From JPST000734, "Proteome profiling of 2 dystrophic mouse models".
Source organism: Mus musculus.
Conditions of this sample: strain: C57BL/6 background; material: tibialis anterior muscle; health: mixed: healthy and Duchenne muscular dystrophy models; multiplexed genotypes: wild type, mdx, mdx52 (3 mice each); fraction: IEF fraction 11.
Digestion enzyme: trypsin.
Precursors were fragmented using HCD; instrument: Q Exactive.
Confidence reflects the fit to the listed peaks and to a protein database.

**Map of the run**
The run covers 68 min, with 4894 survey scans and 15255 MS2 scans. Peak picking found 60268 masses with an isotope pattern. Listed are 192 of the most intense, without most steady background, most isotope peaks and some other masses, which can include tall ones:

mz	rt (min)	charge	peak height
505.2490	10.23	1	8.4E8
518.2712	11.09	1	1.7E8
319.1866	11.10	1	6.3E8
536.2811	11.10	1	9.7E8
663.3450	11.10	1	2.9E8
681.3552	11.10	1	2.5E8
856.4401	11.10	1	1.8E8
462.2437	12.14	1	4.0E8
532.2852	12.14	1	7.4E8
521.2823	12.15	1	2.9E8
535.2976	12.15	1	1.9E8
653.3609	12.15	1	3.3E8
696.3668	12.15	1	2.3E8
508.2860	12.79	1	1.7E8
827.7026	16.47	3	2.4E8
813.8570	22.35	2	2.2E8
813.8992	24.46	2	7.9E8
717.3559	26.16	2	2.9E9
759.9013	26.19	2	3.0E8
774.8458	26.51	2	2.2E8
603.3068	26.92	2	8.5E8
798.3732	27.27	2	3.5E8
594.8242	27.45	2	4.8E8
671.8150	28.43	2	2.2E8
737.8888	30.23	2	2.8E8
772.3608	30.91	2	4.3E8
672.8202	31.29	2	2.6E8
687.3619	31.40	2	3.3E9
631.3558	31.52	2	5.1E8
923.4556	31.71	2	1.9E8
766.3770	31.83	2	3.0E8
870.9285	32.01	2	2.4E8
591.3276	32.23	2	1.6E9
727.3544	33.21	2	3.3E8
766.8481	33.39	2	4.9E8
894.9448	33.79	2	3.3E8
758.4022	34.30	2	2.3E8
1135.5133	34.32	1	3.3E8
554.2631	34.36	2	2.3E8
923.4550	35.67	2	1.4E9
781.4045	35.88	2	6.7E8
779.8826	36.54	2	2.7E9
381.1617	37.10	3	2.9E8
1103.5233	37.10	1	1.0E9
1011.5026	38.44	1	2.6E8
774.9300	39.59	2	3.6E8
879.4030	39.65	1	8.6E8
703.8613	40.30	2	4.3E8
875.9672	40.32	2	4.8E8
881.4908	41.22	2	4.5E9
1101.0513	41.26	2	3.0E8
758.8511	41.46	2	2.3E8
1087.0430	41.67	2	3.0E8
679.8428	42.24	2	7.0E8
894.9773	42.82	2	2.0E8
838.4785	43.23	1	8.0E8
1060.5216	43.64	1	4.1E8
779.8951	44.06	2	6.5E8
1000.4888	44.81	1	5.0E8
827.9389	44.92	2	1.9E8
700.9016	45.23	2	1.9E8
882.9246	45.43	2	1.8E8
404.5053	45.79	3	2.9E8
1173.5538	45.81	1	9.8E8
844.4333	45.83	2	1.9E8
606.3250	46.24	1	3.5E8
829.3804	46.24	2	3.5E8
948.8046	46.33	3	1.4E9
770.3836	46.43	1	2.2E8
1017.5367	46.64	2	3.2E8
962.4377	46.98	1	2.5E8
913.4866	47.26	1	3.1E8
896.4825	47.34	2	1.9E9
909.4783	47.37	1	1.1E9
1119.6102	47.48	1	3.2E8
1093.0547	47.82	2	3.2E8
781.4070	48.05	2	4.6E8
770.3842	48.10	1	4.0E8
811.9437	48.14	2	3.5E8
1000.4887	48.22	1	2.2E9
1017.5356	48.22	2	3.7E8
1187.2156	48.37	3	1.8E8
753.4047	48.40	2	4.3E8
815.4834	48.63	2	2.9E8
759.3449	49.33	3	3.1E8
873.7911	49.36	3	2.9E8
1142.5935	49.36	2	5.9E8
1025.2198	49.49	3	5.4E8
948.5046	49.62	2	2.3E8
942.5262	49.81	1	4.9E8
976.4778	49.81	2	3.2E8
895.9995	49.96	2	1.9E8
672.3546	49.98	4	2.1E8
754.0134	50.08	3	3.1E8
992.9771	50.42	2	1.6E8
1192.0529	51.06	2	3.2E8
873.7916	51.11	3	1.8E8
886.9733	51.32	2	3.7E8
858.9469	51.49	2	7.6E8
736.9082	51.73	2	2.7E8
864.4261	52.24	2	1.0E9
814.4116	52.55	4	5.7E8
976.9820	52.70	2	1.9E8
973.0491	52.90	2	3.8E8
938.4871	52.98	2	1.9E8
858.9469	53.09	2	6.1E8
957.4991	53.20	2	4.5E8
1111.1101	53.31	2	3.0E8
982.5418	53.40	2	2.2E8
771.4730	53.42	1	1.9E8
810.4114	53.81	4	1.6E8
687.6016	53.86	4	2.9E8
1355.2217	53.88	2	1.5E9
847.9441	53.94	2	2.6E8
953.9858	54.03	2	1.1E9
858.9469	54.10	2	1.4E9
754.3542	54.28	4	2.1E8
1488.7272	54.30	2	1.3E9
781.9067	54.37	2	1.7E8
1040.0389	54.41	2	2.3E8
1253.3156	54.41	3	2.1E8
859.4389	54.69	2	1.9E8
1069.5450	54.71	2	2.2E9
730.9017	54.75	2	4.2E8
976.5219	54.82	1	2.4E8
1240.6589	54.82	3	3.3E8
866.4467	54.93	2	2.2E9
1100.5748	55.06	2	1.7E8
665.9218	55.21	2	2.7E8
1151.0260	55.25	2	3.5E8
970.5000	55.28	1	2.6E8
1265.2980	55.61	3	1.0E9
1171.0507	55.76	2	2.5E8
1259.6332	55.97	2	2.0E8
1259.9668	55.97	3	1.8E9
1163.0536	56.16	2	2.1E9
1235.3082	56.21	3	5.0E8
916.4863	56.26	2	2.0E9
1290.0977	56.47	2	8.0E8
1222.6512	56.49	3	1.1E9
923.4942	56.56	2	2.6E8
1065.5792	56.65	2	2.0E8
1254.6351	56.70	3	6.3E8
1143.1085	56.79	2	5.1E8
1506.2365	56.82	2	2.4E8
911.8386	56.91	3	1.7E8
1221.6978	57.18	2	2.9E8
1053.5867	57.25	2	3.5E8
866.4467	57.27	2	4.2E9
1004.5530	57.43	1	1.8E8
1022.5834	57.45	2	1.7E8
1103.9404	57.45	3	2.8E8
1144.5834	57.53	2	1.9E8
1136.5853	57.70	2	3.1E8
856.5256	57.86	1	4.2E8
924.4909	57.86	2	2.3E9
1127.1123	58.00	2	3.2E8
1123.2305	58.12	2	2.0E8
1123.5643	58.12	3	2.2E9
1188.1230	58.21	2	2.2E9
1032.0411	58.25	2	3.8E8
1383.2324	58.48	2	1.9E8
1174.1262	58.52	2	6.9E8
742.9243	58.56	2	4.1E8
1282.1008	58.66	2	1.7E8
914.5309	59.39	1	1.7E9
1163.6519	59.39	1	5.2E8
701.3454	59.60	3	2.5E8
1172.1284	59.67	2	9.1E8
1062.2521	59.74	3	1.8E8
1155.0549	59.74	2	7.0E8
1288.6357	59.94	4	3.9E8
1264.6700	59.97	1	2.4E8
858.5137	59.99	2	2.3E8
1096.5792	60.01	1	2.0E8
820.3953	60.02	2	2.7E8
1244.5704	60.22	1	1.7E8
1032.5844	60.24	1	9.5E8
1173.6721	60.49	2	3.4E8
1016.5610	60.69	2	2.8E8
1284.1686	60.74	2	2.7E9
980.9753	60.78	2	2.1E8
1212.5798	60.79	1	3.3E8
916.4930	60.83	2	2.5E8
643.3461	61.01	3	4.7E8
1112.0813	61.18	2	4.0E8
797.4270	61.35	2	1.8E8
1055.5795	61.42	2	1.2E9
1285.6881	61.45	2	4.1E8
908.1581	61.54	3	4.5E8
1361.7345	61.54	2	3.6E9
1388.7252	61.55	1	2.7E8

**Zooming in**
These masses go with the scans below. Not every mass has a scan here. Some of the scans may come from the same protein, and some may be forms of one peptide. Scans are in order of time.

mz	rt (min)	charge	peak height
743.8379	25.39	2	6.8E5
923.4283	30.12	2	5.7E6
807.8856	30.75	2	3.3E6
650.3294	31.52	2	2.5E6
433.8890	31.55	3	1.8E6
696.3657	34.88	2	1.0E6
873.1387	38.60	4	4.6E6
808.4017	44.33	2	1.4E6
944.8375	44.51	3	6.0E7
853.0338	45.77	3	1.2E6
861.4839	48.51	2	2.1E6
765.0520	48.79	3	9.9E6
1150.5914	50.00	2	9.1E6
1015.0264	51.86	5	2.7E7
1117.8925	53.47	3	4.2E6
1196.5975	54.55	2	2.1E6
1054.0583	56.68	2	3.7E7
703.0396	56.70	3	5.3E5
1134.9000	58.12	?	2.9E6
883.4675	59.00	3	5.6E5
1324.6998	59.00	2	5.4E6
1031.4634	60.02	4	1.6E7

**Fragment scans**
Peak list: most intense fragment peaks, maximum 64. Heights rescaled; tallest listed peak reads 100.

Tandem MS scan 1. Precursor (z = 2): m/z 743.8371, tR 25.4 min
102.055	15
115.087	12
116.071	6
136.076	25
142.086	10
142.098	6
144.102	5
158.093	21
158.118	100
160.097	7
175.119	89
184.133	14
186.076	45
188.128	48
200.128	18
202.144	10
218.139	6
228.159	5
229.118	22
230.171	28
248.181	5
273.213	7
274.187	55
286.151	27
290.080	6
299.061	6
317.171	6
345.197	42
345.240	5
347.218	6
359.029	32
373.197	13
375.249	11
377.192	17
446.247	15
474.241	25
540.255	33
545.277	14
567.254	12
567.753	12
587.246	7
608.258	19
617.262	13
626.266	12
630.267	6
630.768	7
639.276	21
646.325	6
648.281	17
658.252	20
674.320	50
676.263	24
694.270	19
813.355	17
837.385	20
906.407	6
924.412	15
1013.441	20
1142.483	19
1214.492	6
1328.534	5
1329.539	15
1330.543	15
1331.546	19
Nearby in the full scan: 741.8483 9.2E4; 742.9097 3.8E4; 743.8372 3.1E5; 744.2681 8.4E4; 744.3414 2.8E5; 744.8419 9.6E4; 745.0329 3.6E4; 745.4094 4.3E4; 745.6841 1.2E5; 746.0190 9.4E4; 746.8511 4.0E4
Peptide candidates: {"(tmt)-DEAEYSC(cam)EVR": 0.99}
Ions assigned: {"E immonium": 102.055, "Y immonium": 136.076, "y1-NH3": 158.093, "y1": 175.119, "intact tag": 230.171, "y2": 274.187, "b1": 345.197, "a2": 446.247, "b2": 474.241, "b3": 545.277, "a4": 646.325, "b4": 674.320, "y6": 813.355, "b5": 837.385, "b6-H2O": 906.407, "b6": 924.412, "y8": 1013.441, "y9": 1142.483}

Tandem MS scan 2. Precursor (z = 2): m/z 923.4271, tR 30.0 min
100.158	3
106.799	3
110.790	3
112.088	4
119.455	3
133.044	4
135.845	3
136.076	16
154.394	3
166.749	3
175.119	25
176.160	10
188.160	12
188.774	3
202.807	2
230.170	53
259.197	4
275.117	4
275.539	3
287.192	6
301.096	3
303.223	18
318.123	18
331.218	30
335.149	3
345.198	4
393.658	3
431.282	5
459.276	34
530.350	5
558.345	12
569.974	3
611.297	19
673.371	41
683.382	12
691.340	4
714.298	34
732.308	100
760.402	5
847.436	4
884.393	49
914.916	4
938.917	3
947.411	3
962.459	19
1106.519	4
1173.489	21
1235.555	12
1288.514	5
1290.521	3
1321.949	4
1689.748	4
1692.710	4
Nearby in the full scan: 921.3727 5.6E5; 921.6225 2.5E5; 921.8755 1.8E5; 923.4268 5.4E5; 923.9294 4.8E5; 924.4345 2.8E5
Peptide candidates: {"(tmt)-TQVDSSDSGEYIC(cam)R": 0.99}
Ions assigned: {"R-NH3 immonium": 112.088, "C(cam) immonium": 133.044, "Y immonium": 136.076, "y1": 175.119, "intact tag": 230.170, "a1": 303.223, "y2-NH3": 318.123, "b1": 331.218, "y2": 335.149, "a2": 431.282, "b2": 459.276, "a3": 530.350, "b3": 558.345, "y4": 611.297, "b4": 673.371, "b5": 760.402, "b6": 847.436, "y7": 884.393, "p-NH3++": 914.916, "b7": 962.459, "b9": 1106.519, "y10": 1173.489, "b10": 1235.555, "y11": 1288.514}

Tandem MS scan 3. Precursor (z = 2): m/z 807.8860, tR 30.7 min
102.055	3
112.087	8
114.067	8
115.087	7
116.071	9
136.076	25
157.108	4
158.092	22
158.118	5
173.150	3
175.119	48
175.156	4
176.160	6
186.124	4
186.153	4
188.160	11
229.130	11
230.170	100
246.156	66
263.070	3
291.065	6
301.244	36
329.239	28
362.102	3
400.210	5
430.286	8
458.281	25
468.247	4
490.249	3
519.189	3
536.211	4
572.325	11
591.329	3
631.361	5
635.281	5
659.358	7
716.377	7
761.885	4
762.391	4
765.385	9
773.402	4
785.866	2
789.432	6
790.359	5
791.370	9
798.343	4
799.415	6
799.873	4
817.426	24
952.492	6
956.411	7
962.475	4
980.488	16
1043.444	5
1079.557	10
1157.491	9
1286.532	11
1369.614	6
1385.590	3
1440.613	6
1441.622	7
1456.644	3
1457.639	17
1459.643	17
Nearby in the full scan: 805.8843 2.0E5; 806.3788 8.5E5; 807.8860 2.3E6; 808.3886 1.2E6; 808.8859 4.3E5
Peptide candidates: no reliable match

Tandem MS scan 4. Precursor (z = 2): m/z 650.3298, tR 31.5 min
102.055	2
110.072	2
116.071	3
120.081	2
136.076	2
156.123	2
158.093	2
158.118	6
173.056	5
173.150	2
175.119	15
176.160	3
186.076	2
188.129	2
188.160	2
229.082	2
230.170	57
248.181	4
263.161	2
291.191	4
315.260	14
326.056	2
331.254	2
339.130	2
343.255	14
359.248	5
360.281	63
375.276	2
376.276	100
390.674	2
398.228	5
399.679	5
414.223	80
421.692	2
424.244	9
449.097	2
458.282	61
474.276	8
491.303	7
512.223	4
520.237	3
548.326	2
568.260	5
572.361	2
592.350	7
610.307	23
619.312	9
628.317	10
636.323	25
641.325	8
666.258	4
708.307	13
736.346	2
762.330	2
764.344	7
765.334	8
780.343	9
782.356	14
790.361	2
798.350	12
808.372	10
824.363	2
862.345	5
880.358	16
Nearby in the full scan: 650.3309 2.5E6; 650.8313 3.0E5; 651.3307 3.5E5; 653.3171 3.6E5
Peptide candidates: {"(tmt)-LDPDTDK(tmt) with a calcium ion in place of two protons (+37.947 Da); the site is not settled": 0.90}
Ions assigned: {"intact tag": 230.170, "a1": 315.260, "b1": 343.255, "y1-NH3": 359.248, "y1": 376.276, "y5++": 421.692, "b2": 458.282, "y2-NH3": 474.276, "y2": 491.303, "y3": 592.350, "p-H2O++": 641.325, "b4": 708.307, "y5-H2O": 824.363}

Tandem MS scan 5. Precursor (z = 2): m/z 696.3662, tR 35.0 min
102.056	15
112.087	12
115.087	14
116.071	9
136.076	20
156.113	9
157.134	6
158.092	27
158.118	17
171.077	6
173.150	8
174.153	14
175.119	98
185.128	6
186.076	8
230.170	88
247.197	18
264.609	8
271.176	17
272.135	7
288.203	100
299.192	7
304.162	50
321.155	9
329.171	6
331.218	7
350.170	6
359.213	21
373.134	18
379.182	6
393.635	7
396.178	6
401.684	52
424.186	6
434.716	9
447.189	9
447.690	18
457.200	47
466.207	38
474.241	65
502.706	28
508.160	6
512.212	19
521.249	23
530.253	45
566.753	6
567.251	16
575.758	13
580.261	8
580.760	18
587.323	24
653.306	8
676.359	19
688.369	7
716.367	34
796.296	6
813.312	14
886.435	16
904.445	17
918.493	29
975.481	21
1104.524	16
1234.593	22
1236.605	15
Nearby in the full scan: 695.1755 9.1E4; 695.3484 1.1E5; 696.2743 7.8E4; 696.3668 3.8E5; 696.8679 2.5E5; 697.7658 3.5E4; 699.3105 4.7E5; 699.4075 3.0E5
Peptide candidates: {"(tmt)-EDLETSAELR": 0.99}
Ions assigned: {"E immonium": 102.056, "R-NH3 immonium": 112.087, "y1-NH3": 158.092, "y1": 175.119, "intact tag": 230.170, "y2-NH3": 271.176, "y2": 288.203, "a1": 331.218, "b1": 359.213, "b2": 474.241, "b3": 587.323, "y6": 676.359, "a4": 688.369, "b4": 716.367, "b6-H2O": 886.435, "b6": 904.445, "y8": 918.493, "b7": 975.481, "b8": 1104.524}

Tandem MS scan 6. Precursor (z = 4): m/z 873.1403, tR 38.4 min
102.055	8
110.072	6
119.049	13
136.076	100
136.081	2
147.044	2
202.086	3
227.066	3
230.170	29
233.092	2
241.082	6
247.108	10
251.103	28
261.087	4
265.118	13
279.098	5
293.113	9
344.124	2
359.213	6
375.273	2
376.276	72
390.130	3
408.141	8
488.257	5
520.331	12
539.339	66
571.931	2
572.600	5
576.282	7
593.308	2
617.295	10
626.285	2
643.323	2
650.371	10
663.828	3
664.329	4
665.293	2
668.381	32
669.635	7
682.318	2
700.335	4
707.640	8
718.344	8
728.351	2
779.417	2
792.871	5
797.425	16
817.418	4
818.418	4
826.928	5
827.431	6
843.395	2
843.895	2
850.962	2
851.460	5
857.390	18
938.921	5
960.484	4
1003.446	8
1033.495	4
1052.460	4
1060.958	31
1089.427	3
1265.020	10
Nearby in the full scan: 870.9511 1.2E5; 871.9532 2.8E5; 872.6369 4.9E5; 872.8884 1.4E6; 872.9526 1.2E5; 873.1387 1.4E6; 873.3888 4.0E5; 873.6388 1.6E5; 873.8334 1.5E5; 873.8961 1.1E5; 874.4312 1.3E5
Peptide candidates: {"(tmt)-EEETVSEHREEEYEDYEDYEEYK(tmt) picked at isotope +2": 0.99}
Ions assigned: {"E immonium": 102.055, "H immonium": 110.072, "Y immonium": 136.076, "intact tag": 230.170, "int. DY-CO": 251.103, "int. EY-CO": 265.118, "int. DY": 279.098, "int. EY": 293.113, "b1": 359.213, "y1": 376.276, "int. YED-H2O": 390.130, "int. YED": 408.141, "b2": 488.257, "y2": 539.339, "b12+++": 571.931, "b3": 617.295, "b13+++": 626.285, "y3-H2O": 650.371, "b9++": 663.828, "b9++ iso1": 664.329, "y3": 668.381, "b4-H2O": 700.335, "b15+++": 707.640, "b4": 718.344, "b10++": 728.351, "y4-H2O": 779.417, "b11++": 792.871, "y4": 797.425, "b5": 817.418, "b5 iso1": 818.418, "b12++": 857.390, "b13++": 938.921, "y5": 960.484, "b14++": 1003.446, "b7": 1033.495, "b15++": 1060.958}

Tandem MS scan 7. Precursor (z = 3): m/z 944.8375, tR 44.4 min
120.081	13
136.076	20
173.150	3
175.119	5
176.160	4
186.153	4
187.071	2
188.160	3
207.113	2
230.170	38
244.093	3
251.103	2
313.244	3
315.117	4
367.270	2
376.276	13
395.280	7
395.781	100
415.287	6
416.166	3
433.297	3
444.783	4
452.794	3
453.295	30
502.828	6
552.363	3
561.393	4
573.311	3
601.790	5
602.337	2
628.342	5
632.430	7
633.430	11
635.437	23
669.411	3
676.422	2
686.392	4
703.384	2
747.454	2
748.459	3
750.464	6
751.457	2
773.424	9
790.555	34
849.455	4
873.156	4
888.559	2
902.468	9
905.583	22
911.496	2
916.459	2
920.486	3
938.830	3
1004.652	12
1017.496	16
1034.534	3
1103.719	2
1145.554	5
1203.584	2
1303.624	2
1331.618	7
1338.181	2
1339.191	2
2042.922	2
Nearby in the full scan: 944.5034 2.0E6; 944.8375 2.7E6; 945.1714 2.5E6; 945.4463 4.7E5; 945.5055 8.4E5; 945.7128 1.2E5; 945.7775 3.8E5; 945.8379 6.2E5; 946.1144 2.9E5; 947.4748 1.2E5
Peptide candidates: {"(tmt)-DVTK(succ)EDQGEYSFVVDGK(tmt)K(tmt) picked at isotope +1": 0.90}
Ions assigned: {"F immonium": 120.081, "Y immonium": 136.076, "int. GE": 187.071, "intact tag": 230.170, "int. DQ": 244.093, "int. YS": 251.103, "y2++": 367.270, "y1": 376.276, "y3++": 395.781, "int. GK(tmt)": 415.287, "y4-NH3++": 444.783, "y4++": 453.295, "y5++": 502.828, "y6++": 552.363, "b8++": 601.790, "y8++": 669.411, "b4": 773.424, "y3": 790.555, "y4-NH3": 888.559, "b5": 902.468, "y4": 905.583, "p-NH3+++": 938.830, "y5": 1004.652, "b6": 1017.496, "y6": 1103.719, "b7": 1145.554, "a9": 1303.624, "b9": 1331.618}

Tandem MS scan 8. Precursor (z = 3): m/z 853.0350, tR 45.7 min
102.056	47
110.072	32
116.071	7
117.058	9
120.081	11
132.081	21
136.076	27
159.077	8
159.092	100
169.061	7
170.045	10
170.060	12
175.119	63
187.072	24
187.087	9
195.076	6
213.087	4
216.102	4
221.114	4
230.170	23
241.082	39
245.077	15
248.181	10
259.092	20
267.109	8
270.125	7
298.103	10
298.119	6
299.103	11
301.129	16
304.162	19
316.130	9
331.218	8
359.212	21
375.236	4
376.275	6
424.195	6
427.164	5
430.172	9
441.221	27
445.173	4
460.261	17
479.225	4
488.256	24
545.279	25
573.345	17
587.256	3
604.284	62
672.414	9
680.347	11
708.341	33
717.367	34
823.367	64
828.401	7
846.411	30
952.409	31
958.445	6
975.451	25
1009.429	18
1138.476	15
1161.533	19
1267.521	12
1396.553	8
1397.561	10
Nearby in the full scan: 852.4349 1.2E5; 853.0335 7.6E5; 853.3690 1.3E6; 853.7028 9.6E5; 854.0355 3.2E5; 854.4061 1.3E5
Peptide candidates: {"(tmt)-EEGYDEGEEEWEEIYHER": 0.99}
Ions assigned: {"E immonium": 102.056, "H immonium": 110.072, "Y immonium": 136.076, "int. EG-CO": 159.077, "W immonium": 159.092, "int. EG-H2O": 169.061, "y1": 175.119, "int. EG": 187.072, "y3++": 221.114, "intact tag": 230.170, "int. EE-H2O": 241.082, "int. DE": 245.077, "int. EE": 259.092, "int. HE": 267.109, "int. EW-H2O": 298.119, "int. YH": 301.129, "y2": 304.162, "int. EW": 316.130, "a1": 331.218, "b1": 359.212, "y3-NH3": 424.195, "int. EEW-H2O": 427.164, "int. YHE": 430.172, "y3": 441.221, "int. EEW": 445.173, "a2": 460.261, "y7-H2O++": 479.225, "b2": 488.256, "b3": 545.279, "y4-NH3": 587.256, "y4": 604.284, "a4": 680.347, "b4": 708.341, "y5": 717.367, "b5": 823.367, "y6-H2O": 828.401, "y6": 846.411, "b6": 952.409, "y7": 975.451, "b7": 1009.429, "b8": 1138.476, "y8": 1161.533, "b9": 1267.521, "b10": 1396.553, "b10 iso1": 1397.561}

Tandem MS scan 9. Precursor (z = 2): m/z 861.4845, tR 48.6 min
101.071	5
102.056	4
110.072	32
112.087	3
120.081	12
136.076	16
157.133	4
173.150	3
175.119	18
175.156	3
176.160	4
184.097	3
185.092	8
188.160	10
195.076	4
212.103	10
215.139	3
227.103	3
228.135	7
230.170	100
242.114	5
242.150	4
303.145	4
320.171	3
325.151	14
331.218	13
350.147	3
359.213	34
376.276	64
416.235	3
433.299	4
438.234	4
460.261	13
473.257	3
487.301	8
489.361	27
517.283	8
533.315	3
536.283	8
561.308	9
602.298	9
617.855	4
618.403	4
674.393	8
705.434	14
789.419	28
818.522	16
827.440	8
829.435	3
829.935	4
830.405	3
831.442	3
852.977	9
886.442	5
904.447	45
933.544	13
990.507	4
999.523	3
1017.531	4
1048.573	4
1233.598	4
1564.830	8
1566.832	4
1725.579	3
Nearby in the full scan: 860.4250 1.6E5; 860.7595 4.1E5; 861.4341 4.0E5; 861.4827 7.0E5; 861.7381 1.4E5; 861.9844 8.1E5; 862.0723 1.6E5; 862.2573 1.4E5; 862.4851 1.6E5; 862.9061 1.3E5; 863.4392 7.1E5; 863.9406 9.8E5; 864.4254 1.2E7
Peptide candidates: {"(tmt)-ETTLDDISQ(deam)IK(tmt)": 0.99}
Ions assigned: {"E immonium": 102.056, "int. TL": 215.139, "intact tag": 230.170, "a1": 331.218, "b1": 359.213, "y1": 376.276, "b2": 460.261, "y2": 489.361, "a3": 533.315, "b3": 561.308, "y3": 618.403, "b4": 674.393, "y4": 705.434, "b5": 789.419, "y5": 818.522, "p-NH3++": 852.977, "b6-H2O": 886.442, "b6": 904.447, "y6": 933.544, "b7-H2O": 999.523, "b7": 1017.531, "y7": 1048.573, "b9": 1233.598}

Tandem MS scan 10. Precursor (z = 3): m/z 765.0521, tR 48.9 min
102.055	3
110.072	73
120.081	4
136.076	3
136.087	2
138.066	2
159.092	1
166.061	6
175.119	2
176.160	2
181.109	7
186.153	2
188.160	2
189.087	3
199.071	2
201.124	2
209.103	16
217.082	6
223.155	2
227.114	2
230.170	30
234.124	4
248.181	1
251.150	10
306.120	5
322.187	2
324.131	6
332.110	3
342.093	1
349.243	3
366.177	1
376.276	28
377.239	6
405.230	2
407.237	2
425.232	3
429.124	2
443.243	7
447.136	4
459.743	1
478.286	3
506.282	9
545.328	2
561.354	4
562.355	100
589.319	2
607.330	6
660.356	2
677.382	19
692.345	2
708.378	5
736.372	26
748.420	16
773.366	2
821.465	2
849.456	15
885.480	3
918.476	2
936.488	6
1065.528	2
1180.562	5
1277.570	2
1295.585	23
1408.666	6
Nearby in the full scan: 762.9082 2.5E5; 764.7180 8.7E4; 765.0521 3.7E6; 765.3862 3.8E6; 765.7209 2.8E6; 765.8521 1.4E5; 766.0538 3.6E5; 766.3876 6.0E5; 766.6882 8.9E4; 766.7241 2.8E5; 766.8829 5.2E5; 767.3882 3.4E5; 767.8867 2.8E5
Peptide candidates: {"(tmt)-FETEISEDDIHAN(deam)WK(tmt)": 0.99}
Ions assigned: {"E immonium": 102.055, "H immonium": 110.072, "F immonium": 120.081, "W immonium": 159.092, "int. HA-CO": 181.109, "int. SE-CO": 189.087, "int. SE-H2O": 199.071, "int. IS": 201.124, "int. HA": 209.103, "int. SE": 217.082, "int. IH-CO": 223.155, "intact tag": 230.170, "int. IH": 251.150, "int. IHA": 322.187, "int. HAN(deam)": 324.131, "int. SED": 332.110, "a1": 349.243, "int. DIH": 366.177, "y1": 376.276, "b1": 377.239, "y5++": 443.243, "int. SEDD": 447.136, "a2": 478.286, "b2": 506.282, "y2-NH3": 545.328, "y2": 562.355, "b3-H2O": 589.319, "b3": 607.330, "y3-NH3": 660.356, "y3": 677.382, "a4": 708.378, "b4": 736.372, "y4": 748.420, "b11++": 773.366, "a5": 821.465, "b5": 849.456, "y5": 885.480, "b6-H2O": 918.476, "b6": 936.488, "b7": 1065.528, "b8": 1180.562, "b9-H2O": 1277.570, "b9": 1295.585, "b10": 1408.666}

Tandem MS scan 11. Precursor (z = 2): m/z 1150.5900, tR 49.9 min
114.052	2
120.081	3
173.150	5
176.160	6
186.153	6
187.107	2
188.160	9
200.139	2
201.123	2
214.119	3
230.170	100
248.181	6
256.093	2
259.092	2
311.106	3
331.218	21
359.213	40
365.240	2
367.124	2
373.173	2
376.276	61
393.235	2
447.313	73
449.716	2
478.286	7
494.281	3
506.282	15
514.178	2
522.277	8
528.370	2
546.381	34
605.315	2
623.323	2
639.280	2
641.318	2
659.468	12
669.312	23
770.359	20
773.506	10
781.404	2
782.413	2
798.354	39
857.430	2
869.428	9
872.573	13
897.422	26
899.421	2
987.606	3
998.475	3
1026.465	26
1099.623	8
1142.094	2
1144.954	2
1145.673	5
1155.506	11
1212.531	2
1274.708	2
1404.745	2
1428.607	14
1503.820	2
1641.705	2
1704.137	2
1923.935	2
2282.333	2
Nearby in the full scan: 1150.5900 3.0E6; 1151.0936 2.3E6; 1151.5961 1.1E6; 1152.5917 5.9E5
Peptide candidates: {"(tmt)-EFM(diox)EVEEGTDVNIVAK(tmt)": 0.90}
Ions assigned: {"F immonium": 120.081, "int. VN": 214.119, "intact tag": 230.170, "int. EE": 259.092, "int. FM(diox)": 311.106, "a1": 331.218, "b1": 359.213, "int. GTDV": 373.173, "y1": 376.276, "y2": 447.313, "a2": 478.286, "b2": 506.282, "y3-H2O": 528.370, "y3": 546.381, "a3": 641.318, "y4": 659.468, "b3": 669.312, "a4": 770.359, "y5": 773.506, "b4": 798.354, "a5": 869.428, "y6": 872.573, "b5": 897.422, "y7": 987.606, "a6": 998.475, "b6": 1026.465, "y9": 1145.673, "b7": 1155.506, "b8": 1212.531, "y10": 1274.708, "b10": 1428.607, "b12": 1641.705}

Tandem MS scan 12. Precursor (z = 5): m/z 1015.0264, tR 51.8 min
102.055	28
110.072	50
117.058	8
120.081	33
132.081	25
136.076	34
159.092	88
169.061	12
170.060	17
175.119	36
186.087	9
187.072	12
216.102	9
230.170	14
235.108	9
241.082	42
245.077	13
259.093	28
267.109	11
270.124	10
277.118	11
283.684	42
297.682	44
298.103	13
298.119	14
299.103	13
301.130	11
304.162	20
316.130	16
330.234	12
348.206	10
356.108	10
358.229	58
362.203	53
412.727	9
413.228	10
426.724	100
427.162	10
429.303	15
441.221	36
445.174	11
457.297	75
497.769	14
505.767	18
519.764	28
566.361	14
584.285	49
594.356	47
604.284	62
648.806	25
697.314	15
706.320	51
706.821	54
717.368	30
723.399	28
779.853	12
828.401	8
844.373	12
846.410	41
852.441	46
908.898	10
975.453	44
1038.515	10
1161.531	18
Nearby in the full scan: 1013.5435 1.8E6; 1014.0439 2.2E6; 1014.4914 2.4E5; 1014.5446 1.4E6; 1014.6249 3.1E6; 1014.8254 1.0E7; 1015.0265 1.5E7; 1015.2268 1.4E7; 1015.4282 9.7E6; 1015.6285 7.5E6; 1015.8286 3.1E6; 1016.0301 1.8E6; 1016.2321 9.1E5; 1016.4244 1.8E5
Peptide candidates: {"(tmt)-QVHEEWEEDFEEGQEYYEREEGYDEGEEEWEEIYHER picked at isotope +2": 0.98}
Ions assigned: {"E immonium": 102.055, "H immonium": 110.072, "F immonium": 120.081, "Y immonium": 136.076, "W immonium": 159.092, "int. EG-H2O": 169.061, "y1": 175.119, "int. GQ": 186.087, "int. EG": 187.072, "intact tag": 230.170, "int. EE-H2O": 241.082, "int. ED": 245.077, "int. EE": 259.093, "int. HE": 267.109, "int. FE": 277.118, "b3++": 297.682, "int. EW-H2O": 298.119, "int. YH": 301.130, "y2": 304.162, "int. EW": 316.130, "a1": 330.234, "b1": 358.229, "b4++": 362.203, "b5++": 426.724, "int. EEW-H2O": 427.162, "a2": 429.303, "y3": 441.221, "int. EEW": 445.174, "b2": 457.297, "b6++": 519.764, "a3": 566.361, "b7++": 584.285, "b3": 594.356, "y4": 604.284, "b8++": 648.806, "b9-H2O++": 697.314, "b9++": 706.320, "b9++ iso1": 706.821, "y5": 717.368, "b4": 723.399, "b10++": 779.853, "y6-H2O": 828.401, "b11++": 844.373, "y6": 846.410, "b5": 852.441, "b12++": 908.898, "y7": 975.453, "b6": 1038.515, "y8": 1161.531}

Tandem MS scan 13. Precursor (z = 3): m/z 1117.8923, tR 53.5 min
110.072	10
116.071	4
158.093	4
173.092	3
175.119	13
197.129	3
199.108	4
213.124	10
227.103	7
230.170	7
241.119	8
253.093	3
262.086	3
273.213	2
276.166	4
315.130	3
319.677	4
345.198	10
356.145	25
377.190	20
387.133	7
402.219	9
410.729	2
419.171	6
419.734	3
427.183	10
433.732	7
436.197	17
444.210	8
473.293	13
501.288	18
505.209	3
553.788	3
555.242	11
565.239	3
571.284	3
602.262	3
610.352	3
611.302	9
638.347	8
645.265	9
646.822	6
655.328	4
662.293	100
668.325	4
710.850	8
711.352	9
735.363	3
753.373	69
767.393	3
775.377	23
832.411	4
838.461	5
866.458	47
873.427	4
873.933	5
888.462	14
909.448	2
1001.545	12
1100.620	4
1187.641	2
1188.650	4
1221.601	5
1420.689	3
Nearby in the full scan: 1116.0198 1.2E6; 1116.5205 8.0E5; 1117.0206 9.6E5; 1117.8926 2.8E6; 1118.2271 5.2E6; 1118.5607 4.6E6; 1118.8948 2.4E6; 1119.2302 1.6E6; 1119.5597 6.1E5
Peptide candidates: {"(tmt)-DGVHDIPE(me)DAQLETAENSSVIIIPEC(cam)TR": 0.85}
Ions assigned: {"H immonium": 110.072, "y1-NH3": 158.093, "int. TA": 173.092, "y1": 175.119, "int. PE-CO": 199.108, "int. PE(me)-CO": 213.124, "int. PE": 227.103, "intact tag": 230.170, "int. PE(me)": 241.119, "int. HD": 253.093, "int. C(cam)T": 262.086, "y2": 276.166, "int. DAQ": 315.130, "b4++": 319.677, "b1": 345.198, "int. PE(me)D": 356.145, "b5++": 377.190, "int. PEC(cam)": 387.133, "b2": 402.219, "y3-NH3": 419.171, "int. PE(me)DA": 427.183, "b6++": 433.732, "y3": 436.197, "a3": 473.293, "b3": 501.288, "b8++": 553.788, "int. PE(me)DAQ": 555.242, "y4": 565.239, "a4": 610.352, "b9++": 611.302, "b4": 638.347, "y5-NH3": 645.265, "b10++": 646.822, "y5": 662.293, "int. PE(me)DAQL": 668.325, "b11++": 710.850, "b11++ iso1": 711.352, "b5-H2O": 735.363, "b5": 753.373, "b12++": 767.393, "y6": 775.377, "a6": 838.461, "b6": 866.458, "b14-H2O++": 873.427, "b14-H2O++ iso1": 873.933, "y7": 888.462, "b15-NH3++": 909.448, "y8": 1001.545, "y9": 1100.620, "y10": 1187.641, "b9": 1221.601, "b11": 1420.689}

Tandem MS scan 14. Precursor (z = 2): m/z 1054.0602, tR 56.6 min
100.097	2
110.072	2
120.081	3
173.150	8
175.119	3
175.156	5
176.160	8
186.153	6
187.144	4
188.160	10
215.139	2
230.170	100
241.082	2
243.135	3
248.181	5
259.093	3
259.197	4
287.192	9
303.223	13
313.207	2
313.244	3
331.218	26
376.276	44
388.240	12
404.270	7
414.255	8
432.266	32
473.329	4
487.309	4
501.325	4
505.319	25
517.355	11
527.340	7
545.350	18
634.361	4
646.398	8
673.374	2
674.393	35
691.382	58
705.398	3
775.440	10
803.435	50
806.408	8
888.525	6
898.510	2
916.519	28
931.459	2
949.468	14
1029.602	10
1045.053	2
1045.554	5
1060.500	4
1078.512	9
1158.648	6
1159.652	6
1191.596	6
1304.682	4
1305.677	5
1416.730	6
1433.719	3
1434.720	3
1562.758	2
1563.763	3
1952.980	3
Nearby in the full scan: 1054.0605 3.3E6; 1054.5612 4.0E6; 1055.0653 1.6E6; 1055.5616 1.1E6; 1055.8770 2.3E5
Peptide candidates: {"(tmt)-TTLEELLEE(me)DGEEK(tmt)": 0.90}
Ions assigned: {"int. TL-CO": 187.144, "int. TL": 215.139, "intact tag": 230.170, "int. EE-H2O": 241.082, "int. LE": 243.135, "int. EE": 259.093, "a1": 303.223, "b1": 331.218, "y1": 376.276, "a2": 404.270, "b2-H2O": 414.255, "b2": 432.266, "y2-H2O": 487.309, "y2": 505.319, "a3": 517.355, "b3-H2O": 527.340, "b3": 545.350, "y3": 634.361, "a4": 646.398, "y4-H2O": 673.374, "b4": 674.393, "y4": 691.382, "a5": 775.440, "b5": 803.435, "y5": 806.408, "a6": 888.525, "b6-H2O": 898.510, "b6": 916.519, "y6-H2O": 931.459, "y6": 949.468, "b7": 1029.602, "p-H2O++": 1045.053, "p-H2O++ iso1": 1045.554, "y7-H2O": 1060.500, "y7": 1078.512, "b8": 1158.648, "b8 iso1": 1159.652, "y8": 1191.596, "y9": 1304.682, "y9 iso1": 1305.677, "b10": 1416.730, "y10": 1433.719, "y10 iso1": 1434.720, "y11": 1562.758, "y11 iso1": 1563.763}

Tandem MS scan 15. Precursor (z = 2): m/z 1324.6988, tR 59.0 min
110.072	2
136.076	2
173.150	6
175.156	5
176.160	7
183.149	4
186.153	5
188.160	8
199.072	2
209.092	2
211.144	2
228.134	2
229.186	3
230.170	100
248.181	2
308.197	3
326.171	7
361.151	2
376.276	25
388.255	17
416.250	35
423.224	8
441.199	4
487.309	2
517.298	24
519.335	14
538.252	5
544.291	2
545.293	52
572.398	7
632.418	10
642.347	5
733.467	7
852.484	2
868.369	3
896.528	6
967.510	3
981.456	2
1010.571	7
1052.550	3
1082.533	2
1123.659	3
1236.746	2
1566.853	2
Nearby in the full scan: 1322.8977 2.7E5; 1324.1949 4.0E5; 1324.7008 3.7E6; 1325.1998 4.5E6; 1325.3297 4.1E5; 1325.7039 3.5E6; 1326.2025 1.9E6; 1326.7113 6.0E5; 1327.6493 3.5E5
Peptide candidates: {"(tmt)-WEPPLDDGGSEIINYTLE(me)K(tmt)": 0.90}
Ions assigned: {"Y immonium": 136.076, "int. PL-CO": 183.149, "int. PL": 211.144, "int. IN": 228.134, "intact tag": 230.170, "int. PPL": 308.197, "int. PLD": 326.171, "y1": 376.276, "a1": 388.255, "b1": 416.250, "int. PPLD": 423.224, "int. PLDD": 441.199, "a2": 517.298, "y2": 519.335, "int. PPLDD": 538.252, "b2": 545.293, "y3": 632.418, "b3": 642.347, "y4": 733.467, "b5": 852.484, "y5": 896.528, "b6": 967.510, "y6": 1010.571, "y17++": 1052.550, "b7": 1082.533, "y7": 1123.659, "y8": 1236.746, "y12": 1566.853}

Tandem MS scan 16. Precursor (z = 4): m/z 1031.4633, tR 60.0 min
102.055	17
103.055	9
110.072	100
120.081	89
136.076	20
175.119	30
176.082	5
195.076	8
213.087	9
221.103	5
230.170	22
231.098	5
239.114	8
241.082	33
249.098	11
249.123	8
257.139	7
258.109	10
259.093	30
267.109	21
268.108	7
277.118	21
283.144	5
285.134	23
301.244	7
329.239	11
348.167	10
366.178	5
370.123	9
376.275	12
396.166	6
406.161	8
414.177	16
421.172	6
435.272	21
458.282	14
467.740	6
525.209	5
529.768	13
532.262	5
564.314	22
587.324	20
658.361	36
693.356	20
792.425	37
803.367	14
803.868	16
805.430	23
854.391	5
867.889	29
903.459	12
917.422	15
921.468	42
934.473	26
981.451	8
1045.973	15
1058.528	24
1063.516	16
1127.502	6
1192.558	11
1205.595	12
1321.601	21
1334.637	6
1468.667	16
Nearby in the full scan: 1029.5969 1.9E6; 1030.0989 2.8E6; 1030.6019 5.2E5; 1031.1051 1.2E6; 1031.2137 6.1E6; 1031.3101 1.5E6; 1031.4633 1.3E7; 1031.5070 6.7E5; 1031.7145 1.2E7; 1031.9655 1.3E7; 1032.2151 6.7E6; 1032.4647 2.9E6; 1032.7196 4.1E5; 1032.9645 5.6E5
Peptide candidates: {"(tmt)-VEEAFEEEEFHEVQEYFEEEEFHEVEEFIR picked at isotope +1": 0.99}
Ions assigned: {"E immonium": 102.055, "H immonium": 110.072, "F immonium": 120.081, "Y immonium": 136.076, "y1": 175.119, "intact tag": 230.170, "int. EE-CO": 231.098, "int. HE-CO": 239.114, "int. EE-H2O": 241.082, "int. HE-H2O": 249.098, "int. FE-CO": 249.123, "int. FH-CO": 257.139, "int. QE": 258.109, "int. EE": 259.093, "int. HE": 267.109, "int. FE": 277.118, "int. FH": 285.134, "a1": 301.244, "b1": 329.239, "int. HEV-H2O": 348.167, "int. HEV": 366.178, "int. EFH-H2O": 396.166, "int. FEE": 406.161, "int. EFH": 414.177, "int. QEY": 421.172, "y3": 435.272, "b2": 458.282, "y8++": 529.768, "y4": 564.314, "b3": 587.324, "b4": 658.361, "y5": 693.356, "y6": 792.425, "b11++": 803.367, "b11++ iso1": 803.868, "b5": 805.430, "b12++": 867.889, "y7-H2O": 903.459, "b13++": 917.422, "y7": 921.468, "b6": 934.473, "b14++": 981.451, "b15++": 1045.973, "y8": 1058.528, "b7": 1063.516, "b16++": 1127.502, "b8": 1192.558, "y9": 1205.595, "b9": 1321.601, "y10": 1334.637, "b10": 1468.667}

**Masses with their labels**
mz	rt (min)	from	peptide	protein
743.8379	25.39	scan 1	(tmt)-DEAEYSC(cam)EVR	Ttn
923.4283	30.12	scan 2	(tmt)-TQVDSSDSGEYIC(cam)R	Ttn
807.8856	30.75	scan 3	no label	-
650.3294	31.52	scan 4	(tmt)-LDPDTDK(tmt), carrying a calcium ion in place of two protons (+37.947 Da) at an undetermined site	Ttn
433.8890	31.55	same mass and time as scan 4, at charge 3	(tmt)-LDPDTDK(tmt) and a calcium ion in place of two protons (+37.947 Da), position not fixed by the fragments	Ttn
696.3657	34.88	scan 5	(tmt)-EDLETSAELR	Ttn
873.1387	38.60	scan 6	(tmt)-EEETVSEHREEEYEDYEDYEEYK(tmt) picked at isotope +2	Ttn
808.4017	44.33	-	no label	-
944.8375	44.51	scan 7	(tmt)-DVTK(succ)EDQGEYSFVVDGK(tmt)K(tmt) picked at isotope +1	Ttn
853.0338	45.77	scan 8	(tmt)-EEGYDEGEEEWEEIYHER	Ttn
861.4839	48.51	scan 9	(tmt)-ETTLDDISQ(deam)IK(tmt)	Ttn
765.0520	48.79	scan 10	(tmt)-FETEISEDDIHAN(deam)WK(tmt)	Ttn
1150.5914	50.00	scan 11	(tmt)-EFM(diox)EVEEGTDVNIVAK(tmt)	Ttn
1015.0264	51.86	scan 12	(tmt)-QVHEEWEEDFEEGQEYYEREEGYDEGEEEWEEIYHER picked at isotope +2	Ttn
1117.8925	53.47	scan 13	(tmt)-DGVHDIPE(me)DAQLETAENSSVIIIPEC(cam)TR	Ttn
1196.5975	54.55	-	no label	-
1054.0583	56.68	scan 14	(tmt)-TTLEELLEE(me)DGEEK(tmt)	Ttn
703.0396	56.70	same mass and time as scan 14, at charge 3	(tmt)-TTLEELLEE(me)DGEEK(tmt)	Ttn
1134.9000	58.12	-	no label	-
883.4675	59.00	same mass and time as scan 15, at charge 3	(tmt)-WEPPLDDGGSEIINYTLE(me)K(tmt)	Ttn
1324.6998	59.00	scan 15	(tmt)-WEPPLDDGGSEIINYTLE(me)K(tmt)	Ttn
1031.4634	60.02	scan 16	(tmt)-VEEAFEEEEFHEVQEYFEEEEFHEVEEFIR picked at isotope +1	Ttn

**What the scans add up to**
- Scans 1, 2, 4, 5, 6, 7, 8, 9, 10, 11, 12, 13, 14, 15 and 16: 15 peptides of Titin (Ttn, A2ASS6). These scans cover residues 1267-1280, 2333-2350, 8909-8922, 9707-9716, 9998-10034, 10606-10628, 11308-11337, 13423-13433, 13915-13929, 14228-14237, 15711-15717, 16611-16629, 17645-17672 and 17913-17928 of its 35213 residues.